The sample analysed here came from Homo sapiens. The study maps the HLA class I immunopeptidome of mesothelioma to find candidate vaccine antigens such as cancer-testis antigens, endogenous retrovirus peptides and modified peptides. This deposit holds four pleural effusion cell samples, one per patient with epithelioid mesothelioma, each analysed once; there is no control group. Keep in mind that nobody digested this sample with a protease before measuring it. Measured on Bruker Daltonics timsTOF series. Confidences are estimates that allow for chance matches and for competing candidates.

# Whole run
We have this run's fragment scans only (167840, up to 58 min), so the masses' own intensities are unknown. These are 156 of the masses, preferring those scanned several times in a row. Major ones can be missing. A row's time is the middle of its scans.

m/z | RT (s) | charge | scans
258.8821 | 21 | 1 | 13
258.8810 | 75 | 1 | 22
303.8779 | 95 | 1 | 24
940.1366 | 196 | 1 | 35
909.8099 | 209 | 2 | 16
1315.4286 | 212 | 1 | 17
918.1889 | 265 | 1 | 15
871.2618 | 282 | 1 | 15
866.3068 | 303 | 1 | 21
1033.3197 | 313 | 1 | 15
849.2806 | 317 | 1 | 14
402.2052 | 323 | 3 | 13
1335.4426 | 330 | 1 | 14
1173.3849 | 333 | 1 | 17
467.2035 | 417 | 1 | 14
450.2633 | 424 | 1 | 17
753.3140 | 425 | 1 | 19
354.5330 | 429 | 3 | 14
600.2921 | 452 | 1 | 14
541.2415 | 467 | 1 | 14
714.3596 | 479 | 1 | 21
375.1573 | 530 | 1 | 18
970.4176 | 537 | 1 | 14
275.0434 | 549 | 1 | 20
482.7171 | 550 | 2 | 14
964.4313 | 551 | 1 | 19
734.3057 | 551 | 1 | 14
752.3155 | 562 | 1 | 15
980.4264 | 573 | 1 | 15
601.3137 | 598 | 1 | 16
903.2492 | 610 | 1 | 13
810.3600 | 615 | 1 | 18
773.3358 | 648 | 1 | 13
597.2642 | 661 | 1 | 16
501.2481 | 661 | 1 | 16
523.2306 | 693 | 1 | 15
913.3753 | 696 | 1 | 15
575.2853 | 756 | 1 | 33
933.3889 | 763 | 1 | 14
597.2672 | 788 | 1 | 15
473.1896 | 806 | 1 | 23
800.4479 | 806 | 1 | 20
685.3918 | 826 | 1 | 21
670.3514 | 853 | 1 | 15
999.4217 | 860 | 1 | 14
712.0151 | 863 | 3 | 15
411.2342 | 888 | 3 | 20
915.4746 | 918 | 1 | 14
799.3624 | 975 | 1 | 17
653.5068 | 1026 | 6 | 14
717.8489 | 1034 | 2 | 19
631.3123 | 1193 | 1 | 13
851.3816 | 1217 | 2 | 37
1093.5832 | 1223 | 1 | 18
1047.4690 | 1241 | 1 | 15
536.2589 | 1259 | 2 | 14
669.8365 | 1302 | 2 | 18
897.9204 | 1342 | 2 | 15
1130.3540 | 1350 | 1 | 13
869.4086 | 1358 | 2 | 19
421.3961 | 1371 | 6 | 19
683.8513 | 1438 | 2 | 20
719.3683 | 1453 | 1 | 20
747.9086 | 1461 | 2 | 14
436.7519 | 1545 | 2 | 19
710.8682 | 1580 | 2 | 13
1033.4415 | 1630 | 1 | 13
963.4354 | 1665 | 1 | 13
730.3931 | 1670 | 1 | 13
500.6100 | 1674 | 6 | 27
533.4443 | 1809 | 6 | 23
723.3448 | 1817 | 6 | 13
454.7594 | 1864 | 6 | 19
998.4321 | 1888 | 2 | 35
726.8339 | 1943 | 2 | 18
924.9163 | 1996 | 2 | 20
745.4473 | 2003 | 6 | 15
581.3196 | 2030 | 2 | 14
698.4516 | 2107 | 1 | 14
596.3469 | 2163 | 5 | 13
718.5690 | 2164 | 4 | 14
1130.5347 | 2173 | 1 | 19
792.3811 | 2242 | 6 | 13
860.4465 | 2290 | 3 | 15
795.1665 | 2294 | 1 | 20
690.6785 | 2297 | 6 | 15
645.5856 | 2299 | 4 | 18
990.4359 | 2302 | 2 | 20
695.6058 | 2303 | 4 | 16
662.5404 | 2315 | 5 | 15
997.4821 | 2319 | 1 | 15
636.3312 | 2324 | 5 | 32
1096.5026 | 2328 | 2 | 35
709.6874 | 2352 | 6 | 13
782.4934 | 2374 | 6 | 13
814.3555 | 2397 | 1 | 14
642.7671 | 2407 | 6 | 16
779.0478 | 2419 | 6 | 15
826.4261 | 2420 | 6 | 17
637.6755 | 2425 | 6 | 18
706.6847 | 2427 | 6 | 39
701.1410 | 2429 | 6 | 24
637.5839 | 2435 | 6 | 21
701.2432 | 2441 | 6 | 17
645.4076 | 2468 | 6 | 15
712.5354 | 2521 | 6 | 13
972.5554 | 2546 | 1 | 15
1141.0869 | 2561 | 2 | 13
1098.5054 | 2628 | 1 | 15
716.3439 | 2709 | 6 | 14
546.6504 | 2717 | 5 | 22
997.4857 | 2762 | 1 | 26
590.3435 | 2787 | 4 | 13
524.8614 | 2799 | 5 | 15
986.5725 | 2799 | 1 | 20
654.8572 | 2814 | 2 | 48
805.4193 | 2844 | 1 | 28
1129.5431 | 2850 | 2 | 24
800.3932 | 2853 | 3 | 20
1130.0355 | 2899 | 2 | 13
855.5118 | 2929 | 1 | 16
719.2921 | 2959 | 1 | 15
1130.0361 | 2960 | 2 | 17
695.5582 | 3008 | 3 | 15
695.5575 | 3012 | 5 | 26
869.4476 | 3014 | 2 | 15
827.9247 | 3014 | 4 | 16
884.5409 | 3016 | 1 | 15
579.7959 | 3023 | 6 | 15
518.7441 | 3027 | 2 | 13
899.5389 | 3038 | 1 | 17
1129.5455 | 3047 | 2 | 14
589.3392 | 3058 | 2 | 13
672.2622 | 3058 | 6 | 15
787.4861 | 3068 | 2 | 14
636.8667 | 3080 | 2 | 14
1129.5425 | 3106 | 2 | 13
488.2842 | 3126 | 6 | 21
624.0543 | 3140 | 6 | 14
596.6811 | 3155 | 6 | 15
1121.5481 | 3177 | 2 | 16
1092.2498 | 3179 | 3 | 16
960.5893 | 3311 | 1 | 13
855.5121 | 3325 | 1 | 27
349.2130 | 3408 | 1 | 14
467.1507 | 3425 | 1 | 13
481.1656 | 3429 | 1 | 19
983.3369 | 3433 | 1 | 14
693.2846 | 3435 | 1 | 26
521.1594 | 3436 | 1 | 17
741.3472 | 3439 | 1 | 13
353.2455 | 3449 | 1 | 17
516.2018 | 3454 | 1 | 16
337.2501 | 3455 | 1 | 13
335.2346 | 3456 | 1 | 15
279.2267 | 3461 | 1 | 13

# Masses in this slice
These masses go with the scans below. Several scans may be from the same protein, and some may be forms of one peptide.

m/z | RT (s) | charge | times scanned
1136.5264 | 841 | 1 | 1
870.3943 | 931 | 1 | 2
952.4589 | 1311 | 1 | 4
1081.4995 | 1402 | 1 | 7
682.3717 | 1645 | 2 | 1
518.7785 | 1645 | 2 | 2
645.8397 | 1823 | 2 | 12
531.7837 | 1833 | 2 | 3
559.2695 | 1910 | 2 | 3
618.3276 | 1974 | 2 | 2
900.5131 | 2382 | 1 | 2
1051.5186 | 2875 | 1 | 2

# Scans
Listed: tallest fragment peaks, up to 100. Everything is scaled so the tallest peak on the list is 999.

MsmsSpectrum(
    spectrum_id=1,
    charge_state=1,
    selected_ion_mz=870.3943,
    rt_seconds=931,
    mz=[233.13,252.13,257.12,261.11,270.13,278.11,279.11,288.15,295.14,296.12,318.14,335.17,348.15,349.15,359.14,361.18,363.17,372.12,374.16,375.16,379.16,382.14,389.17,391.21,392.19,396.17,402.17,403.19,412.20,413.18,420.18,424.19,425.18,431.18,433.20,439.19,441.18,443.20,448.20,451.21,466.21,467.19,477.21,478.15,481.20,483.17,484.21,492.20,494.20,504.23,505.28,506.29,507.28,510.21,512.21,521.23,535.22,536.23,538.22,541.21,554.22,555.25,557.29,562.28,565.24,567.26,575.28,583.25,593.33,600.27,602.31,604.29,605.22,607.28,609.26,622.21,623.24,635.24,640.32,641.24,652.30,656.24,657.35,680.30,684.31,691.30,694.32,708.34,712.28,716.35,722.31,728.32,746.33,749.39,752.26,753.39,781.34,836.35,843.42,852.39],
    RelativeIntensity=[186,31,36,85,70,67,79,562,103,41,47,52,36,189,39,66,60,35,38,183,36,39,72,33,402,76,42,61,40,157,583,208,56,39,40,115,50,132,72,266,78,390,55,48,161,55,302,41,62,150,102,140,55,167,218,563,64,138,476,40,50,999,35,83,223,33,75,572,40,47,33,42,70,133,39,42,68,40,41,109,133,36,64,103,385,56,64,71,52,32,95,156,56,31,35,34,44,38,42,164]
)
Plausible peptides:
1. AAYGGYPTA (prob. 0.99)
Identified fragments:
288.15,y3
451.21,y4
565.24,y6
728.32,y7
363.17,b4
420.18,b5
583.25,b6
680.30,b7
781.34,b8
433.20,y4-H2O
402.17,b5-H2O
335.17,a4
392.19,a5
555.25,a6
652.30,a7
852.39,precursor-H2O
278.11,internal YGG
318.14,internal GYP
349.15,internal AYGG
375.16,internal GGYP

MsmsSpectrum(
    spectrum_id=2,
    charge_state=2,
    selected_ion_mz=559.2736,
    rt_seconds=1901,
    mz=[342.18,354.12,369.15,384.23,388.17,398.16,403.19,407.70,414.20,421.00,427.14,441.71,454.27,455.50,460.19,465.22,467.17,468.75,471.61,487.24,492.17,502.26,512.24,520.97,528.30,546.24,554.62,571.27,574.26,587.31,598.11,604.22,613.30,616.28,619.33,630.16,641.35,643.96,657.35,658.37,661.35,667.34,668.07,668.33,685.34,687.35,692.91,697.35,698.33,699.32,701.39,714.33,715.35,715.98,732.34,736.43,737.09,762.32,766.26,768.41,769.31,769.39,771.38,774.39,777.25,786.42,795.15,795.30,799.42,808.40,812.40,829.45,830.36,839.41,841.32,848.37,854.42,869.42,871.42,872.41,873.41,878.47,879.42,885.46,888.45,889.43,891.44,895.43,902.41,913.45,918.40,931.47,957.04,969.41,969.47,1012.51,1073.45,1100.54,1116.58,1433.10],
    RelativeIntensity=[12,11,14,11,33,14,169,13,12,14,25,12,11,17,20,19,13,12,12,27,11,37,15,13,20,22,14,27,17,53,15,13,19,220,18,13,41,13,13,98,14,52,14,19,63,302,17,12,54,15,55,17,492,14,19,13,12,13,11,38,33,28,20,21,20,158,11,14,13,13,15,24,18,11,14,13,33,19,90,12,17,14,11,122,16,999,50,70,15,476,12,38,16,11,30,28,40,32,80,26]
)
Plausible peptides:
1. DLCQRVPTW (prob. 0.99)
Identified fragments:
403.19,y3
502.26,y4
658.37,y5
786.42,y6
889.43,y7
460.19,b4
616.28,b5
715.35,b6
812.40,b7
913.45,b8
641.35,y5-NH3
768.41,y6-H2O
769.39,y6-NH3
871.42,y7-H2O
872.41,y7-NH3
697.35,b6-H2O
698.33,b6-NH3
895.43,b8-H2O
687.35,a6
885.46,a8
388.17,internal CQR
454.27,internal RVPT
487.24,internal CQRV

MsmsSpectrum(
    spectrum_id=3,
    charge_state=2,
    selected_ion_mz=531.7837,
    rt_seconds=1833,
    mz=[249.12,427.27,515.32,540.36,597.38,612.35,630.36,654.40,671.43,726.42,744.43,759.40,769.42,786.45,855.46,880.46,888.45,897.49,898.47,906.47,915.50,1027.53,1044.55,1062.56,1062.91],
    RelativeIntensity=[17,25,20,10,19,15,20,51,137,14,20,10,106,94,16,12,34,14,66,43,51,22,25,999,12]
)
Plausible peptides:
1. FEDGGIIRR (prob. 0.99)
Identified fragments:
671.43,y6
786.45,y7
915.50,y8
888.45,b8
427.27,y3-NH3
540.36,y4-NH3
597.38,y5-NH3
654.40,y6-NH3
769.42,y7-NH3
897.49,y8-H2O
898.47,y8-NH3
249.12,a2
1062.56,precursor

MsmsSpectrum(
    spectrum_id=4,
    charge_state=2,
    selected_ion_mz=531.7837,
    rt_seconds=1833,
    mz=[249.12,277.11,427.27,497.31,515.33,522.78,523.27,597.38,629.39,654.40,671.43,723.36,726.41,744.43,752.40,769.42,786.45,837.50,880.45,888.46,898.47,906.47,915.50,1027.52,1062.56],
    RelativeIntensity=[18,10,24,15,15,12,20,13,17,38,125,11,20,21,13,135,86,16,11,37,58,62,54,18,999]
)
The same precursor as scan 3 and at about the same time. Shared peaks include that scan's b8, y6, y7 and y8.
Plausible peptides:
1. FEDGGIIRR (prob. 0.99)
Identified fragments:
671.43,y6
786.45,y7
915.50,y8
277.11,b2
888.46,b8
427.27,y3-NH3
597.38,y5-NH3
654.40,y6-NH3
769.42,y7-NH3
898.47,y8-NH3
249.12,a2
522.78,precursor-H2O++
523.27,precursor-NH3++
1062.56,precursor

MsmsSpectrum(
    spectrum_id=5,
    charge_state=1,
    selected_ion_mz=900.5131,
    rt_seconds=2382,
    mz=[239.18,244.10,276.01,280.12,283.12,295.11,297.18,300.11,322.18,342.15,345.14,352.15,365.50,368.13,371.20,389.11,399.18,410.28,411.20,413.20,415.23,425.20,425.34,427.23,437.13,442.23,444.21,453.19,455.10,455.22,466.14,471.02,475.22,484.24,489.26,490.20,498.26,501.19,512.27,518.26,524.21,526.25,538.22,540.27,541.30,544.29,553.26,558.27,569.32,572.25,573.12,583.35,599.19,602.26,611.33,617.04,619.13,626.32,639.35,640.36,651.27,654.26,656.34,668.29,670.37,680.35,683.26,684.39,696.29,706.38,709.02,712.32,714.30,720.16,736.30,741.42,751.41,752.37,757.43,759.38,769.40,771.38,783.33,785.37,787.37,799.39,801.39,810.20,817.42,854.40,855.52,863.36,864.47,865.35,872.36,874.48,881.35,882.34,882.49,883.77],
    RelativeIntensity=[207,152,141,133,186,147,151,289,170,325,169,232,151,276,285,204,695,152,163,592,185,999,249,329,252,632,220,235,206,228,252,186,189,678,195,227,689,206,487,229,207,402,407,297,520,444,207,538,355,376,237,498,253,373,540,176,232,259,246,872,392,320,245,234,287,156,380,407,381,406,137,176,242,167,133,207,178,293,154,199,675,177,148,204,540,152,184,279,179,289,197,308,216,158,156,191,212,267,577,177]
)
Plausible peptides:
1. LFGPPGTVL (prob. 0.90)
Identified fragments:
583.35,y6
640.36,y7
415.23,b4
512.27,b5
569.32,b6
670.37,b7
769.40,b8
751.41,b8-H2O
541.30,a6
741.42,a8
882.49,precursor-H2O

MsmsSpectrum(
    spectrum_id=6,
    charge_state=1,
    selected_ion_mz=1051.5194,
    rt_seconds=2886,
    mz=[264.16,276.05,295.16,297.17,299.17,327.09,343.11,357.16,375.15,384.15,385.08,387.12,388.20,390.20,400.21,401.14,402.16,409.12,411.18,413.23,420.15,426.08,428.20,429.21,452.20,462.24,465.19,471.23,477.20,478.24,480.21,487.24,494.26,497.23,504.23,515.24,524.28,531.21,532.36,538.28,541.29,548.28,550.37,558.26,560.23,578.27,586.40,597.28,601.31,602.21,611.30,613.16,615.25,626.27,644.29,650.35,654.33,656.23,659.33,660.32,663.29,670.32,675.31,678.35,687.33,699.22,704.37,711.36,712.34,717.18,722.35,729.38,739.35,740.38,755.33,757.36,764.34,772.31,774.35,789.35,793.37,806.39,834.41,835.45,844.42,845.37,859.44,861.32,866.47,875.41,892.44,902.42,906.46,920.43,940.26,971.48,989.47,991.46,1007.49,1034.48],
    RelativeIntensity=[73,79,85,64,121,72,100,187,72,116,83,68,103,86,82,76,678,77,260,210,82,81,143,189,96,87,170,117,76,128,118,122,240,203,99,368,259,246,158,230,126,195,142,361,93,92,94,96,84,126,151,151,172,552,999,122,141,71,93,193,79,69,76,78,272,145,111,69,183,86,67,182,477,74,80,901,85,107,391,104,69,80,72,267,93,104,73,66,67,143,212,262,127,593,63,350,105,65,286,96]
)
Plausible peptides:
1. SEQGIELYL (prob. 0.99)
Identified fragments:
295.16,y2
835.45,y7
402.16,b4
515.24,b5
644.29,b6
757.36,b7
920.43,b8
384.15,b4-H2O
497.23,b5-H2O
626.27,b6-H2O
739.35,b7-H2O
902.42,b8-H2O
487.24,a5
729.38,a7
892.44,a8
1034.48,precursor-NH3
299.17,internal QGI
413.23,internal GIEL
428.20,internal EQGI

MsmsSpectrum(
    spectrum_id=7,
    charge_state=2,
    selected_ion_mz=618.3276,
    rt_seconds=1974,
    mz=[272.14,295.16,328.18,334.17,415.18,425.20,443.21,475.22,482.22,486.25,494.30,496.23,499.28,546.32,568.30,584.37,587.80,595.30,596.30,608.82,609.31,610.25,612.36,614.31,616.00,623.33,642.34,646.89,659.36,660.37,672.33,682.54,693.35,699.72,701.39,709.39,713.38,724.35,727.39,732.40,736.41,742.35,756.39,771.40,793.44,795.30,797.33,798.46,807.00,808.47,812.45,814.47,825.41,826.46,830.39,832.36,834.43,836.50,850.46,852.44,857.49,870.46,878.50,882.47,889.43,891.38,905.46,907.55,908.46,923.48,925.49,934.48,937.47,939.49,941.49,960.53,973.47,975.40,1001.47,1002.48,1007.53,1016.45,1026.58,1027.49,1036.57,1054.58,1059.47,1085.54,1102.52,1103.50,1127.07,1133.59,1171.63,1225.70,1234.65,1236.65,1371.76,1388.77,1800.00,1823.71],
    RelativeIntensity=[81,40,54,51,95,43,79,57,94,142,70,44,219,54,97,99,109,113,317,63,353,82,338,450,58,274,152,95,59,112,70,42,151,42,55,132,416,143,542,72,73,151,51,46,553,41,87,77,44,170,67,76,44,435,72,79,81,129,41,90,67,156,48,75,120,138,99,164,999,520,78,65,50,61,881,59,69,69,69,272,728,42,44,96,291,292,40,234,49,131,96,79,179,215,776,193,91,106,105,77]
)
Plausible peptides:
1. EVVDGLEKAIY (prob. 0.99)
Identified fragments:
295.16,y2
494.30,y4
623.33,y5
736.41,y6
793.44,y7
908.46,y8
1007.53,y9
328.18,b3
443.21,b4
742.35,b7
870.46,b8
941.49,b9
1054.58,b10
425.20,b4-H2O
482.22,b5-H2O
595.30,b6-H2O
724.35,b7-H2O
852.44,b8-H2O
923.48,b9-H2O
1036.57,b10-H2O
1026.58,a10
609.31,precursor-H2O++
415.18,internal DGLE

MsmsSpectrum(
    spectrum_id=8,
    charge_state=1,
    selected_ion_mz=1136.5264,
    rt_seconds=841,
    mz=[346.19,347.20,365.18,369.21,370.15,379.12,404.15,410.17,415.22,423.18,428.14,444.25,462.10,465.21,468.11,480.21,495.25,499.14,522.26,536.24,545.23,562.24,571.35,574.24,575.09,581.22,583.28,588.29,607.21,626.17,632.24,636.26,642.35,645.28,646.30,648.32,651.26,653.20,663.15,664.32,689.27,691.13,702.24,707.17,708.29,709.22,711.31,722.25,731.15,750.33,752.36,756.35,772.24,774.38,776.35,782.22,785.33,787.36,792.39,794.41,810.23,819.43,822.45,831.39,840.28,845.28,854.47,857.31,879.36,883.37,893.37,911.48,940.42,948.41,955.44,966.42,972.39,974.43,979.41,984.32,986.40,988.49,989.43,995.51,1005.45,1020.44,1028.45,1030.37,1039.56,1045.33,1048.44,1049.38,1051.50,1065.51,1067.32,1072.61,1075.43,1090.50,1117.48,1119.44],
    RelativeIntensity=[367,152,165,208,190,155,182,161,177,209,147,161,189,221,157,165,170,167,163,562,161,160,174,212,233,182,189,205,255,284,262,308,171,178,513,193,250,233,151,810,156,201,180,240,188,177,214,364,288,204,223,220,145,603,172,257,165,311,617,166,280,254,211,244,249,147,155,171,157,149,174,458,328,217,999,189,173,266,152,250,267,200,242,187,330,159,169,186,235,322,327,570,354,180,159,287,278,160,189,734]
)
Plausible peptides:
1. VAYDSKQYY (prob. 0.99)
Identified fragments:
966.42,y7
536.24,b5
664.32,b6
792.39,b7
955.44,b8
583.28,y4-H2O
785.33,y6-H2O
948.41,y7-H2O
1020.44,y8-NH3
646.30,b6-H2O
774.38,b7-H2O

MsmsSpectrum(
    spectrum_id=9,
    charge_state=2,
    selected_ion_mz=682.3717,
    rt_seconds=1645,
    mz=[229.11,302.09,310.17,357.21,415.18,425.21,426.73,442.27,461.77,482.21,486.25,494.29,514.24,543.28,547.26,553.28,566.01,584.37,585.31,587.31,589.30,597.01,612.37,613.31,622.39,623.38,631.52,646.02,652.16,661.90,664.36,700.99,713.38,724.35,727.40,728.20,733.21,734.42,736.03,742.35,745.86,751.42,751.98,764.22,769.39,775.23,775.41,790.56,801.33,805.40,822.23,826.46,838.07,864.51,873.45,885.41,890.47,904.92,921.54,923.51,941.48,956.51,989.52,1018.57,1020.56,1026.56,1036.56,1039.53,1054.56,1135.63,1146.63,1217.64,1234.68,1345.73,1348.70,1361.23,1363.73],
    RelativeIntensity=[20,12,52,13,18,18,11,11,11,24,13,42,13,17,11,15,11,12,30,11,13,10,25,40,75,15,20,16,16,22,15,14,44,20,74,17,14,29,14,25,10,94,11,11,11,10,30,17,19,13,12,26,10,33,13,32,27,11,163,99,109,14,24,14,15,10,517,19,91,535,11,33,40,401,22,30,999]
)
Compared with scan 7, this peptide measures about 128.09 Da heavier. The peaks in common include scan 7's b7, b9 and b10. Shifted by that mass: scan 7's y4 to 622.39 (y5 here), y5 to 751.42 (y6 here), y6 to 864.51 (y7 here), y7 to 921.54 (y8 here), y8 to 1036.56 (y9 here).
Plausible peptides:
1. EVVDGLEKAIYK (prob. 0.99)
Identified fragments:
310.17,y2
494.29,y4
622.39,y5
751.42,y6
864.51,y7
921.54,y8
1036.56,y9
1135.63,y10
1234.68,y11
229.11,b2
613.31,b6
742.35,b7
941.48,b9
1054.56,b10
1217.64,b11
1018.57,y9-H2O
482.21,b5-H2O
724.35,b7-H2O
426.73,b8-H2O++
585.31,a6
1026.56,a10
1363.73,precursor
415.18,internal DGLE
623.38,y5 M+1

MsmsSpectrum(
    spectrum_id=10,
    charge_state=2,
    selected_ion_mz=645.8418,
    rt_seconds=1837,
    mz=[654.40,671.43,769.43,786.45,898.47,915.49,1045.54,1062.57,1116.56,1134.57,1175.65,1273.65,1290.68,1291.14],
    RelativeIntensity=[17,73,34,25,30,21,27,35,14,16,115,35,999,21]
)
Compared with scan 3, this peptide measures about 228.12 Da heavier. Recurring here: that scan's y6, y7 and y8. Moved by the same mass: that scan's b8 to 1116.56 (b10 here).
Plausible peptides:
1. DLFEDGGIIRR (prob. 0.99)
Identified fragments:
671.43,y6
786.45,y7
915.49,y8
1062.57,y9
1175.65,y10
1116.56,b10
654.40,y6-NH3
769.43,y7-NH3
898.47,y8-NH3
1045.54,y9-NH3
1290.68,precursor

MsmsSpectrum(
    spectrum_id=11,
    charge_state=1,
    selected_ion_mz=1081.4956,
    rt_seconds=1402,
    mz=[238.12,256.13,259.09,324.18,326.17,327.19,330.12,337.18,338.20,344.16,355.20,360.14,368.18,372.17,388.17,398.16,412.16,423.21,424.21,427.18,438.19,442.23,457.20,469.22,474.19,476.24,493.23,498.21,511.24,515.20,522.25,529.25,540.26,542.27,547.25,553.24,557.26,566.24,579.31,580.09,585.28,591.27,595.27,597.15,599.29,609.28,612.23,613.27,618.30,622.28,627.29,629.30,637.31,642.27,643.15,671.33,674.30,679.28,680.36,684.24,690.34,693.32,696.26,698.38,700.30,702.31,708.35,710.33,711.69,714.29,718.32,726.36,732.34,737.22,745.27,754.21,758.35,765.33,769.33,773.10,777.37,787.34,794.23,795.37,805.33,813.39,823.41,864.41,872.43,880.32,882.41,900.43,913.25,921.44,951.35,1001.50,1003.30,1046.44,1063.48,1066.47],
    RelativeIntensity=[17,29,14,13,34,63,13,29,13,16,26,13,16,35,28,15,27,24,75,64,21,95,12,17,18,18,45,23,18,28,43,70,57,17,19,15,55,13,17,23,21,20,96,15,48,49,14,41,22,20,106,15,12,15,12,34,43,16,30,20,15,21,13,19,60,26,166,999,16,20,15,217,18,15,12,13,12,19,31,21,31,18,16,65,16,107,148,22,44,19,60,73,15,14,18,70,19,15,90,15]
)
Plausible peptides:
1. EEIPASVSSY (prob. 0.99)
Identified fragments:
613.27,y6
710.33,y7
823.41,y8
259.09,b2
372.17,b3
469.22,b4
540.26,b5
627.29,b6
726.36,b7
813.39,b8
900.43,b9
595.27,y6-H2O
522.25,b5-H2O
609.28,b6-H2O
708.35,b7-H2O
795.37,b8-H2O
882.41,b9-H2O
872.43,a9
1063.48,precursor-H2O
238.12,internal PAS-H2O
256.13,internal PAS
355.20,internal PASV
442.23,internal PASVS
529.25,internal PASVSS

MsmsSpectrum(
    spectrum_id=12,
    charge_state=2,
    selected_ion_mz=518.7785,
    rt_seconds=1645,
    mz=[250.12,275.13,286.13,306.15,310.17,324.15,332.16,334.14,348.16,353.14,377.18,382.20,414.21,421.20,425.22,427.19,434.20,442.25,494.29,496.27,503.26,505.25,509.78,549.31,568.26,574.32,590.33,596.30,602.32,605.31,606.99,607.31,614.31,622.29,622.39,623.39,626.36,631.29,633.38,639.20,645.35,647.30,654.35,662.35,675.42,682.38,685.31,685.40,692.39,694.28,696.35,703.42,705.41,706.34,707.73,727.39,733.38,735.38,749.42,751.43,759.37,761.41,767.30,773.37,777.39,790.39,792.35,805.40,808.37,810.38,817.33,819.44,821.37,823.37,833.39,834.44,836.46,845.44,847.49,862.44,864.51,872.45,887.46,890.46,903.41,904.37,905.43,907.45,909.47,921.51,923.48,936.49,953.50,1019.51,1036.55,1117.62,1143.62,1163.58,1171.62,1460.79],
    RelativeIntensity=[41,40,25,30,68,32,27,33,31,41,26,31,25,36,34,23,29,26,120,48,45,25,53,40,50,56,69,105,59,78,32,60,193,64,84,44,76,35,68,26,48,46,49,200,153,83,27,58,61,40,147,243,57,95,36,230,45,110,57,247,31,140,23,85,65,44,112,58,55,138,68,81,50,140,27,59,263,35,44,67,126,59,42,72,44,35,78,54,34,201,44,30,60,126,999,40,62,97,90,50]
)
Relative to scan 9, this peptide measures about 327.19 Da lighter. Recurring here: scan 9's y2, y4, y5, y6 and y7. Moved by the same mass: that scan's b10 to 727.39 (b7 here), b11 to 890.46 (b8 here).
Plausible peptides:
1. DGLEKAIYK (prob. 0.90)
Identified fragments:
310.17,y2
494.29,y4
622.39,y5
751.43,y6
864.51,y7
921.51,y8
286.13,b3
614.31,b6
727.39,b7
890.46,b8
847.49,y7-NH3
596.30,b6-H2O
872.45,b8-H2O
509.78,precursor-H2O++
1036.55,precursor
623.39,y5 M+1

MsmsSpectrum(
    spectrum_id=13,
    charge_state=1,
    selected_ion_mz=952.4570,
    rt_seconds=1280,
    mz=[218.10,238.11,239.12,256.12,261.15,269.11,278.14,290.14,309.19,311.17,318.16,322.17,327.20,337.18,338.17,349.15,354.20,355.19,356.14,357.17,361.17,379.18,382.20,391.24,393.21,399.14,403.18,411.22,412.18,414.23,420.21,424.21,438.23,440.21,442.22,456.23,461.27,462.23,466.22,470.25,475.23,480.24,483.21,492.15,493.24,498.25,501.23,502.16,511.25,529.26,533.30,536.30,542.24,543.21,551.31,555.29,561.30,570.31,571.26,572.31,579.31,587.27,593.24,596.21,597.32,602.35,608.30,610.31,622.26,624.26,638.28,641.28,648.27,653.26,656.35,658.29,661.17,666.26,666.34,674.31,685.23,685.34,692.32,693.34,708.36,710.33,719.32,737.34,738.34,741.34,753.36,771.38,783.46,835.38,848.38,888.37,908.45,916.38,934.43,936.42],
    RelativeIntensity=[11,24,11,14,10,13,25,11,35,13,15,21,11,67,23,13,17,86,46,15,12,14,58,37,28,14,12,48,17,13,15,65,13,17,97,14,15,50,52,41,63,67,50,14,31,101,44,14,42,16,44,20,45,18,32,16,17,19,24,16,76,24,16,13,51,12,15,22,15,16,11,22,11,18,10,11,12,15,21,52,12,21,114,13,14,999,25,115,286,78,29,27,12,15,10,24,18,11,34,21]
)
Compared with scan 11, this peptide measures about 129.04 Da lighter. Recurring here: that scan's y7. Shifted by that mass: scan 11's b5 to 411.22 (b4 here), b6 to 498.25 (b5 here), b7 to 597.32 (b6 here), b9 to 771.38 (b8 here).
Plausible peptides:
1. EIPASVSSY (prob. 0.99)
Identified fragments:
269.11,y2
356.14,y3
542.24,y5
710.33,y7
411.22,b4
498.25,b5
597.32,b6
771.38,b8
692.32,y7-H2O
393.21,b4-H2O
480.24,b5-H2O
579.31,b6-H2O
666.34,b7-H2O
753.36,b8-H2O
470.25,a5
934.43,precursor-H2O
238.11,internal PAS-H2O
256.12,internal PAS
355.19,internal PASV
361.17,internal SVSS
442.22,internal PASVS
529.26,internal PASVSS

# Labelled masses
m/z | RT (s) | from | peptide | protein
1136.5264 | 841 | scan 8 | VAYDSKQYY | ZFR
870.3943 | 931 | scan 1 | AAYGGYPTA | ZFR
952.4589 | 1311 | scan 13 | EIPASVSSY | FOXO4
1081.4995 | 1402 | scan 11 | EEIPASVSSY | FOXO4
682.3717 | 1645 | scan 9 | EVVDGLEKAIYK | COMT
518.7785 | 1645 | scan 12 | DGLEKAIYK | COMT
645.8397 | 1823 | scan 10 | DLFEDGGIIRR | FKBP5
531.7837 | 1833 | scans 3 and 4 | FEDGGIIRR | FKBP5
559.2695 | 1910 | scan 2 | DLCQRVPTW | ZFR
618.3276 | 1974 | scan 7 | EVVDGLEKAIY | COMT
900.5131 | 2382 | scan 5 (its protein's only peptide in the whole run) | LFGPPGTVL | SRD5A2 (rests on one peptide)
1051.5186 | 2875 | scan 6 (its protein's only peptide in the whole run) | SEQGIELYL | NOD2 (rests on one peptide)

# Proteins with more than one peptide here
- Scans 1, 2 and 8: 3 peptides of Zinc finger RNA-binding protein (ZFR, Q96KR1). These scans cover residues 104-112, 153-161 and 931-939 of its 1074 residues.
- Scans 3, 4 and 10: 2 peptides of Peptidyl-prolyl cis-trans isomerase FKBP5 (FKBP5, Q13451). These scans cover residues 141-151 of its 457 residues.
- Scans 7, 9 and 12: 3 peptides of Catechol O-methyltransferase (COMT, P21964). These scans cover residues 252-263 of its 271 residues.
- Scans 11 and 13: 2 peptides of Forkhead box protein O4 (FOXO4, P98177). These scans cover residues 283-292 of its 505 residues.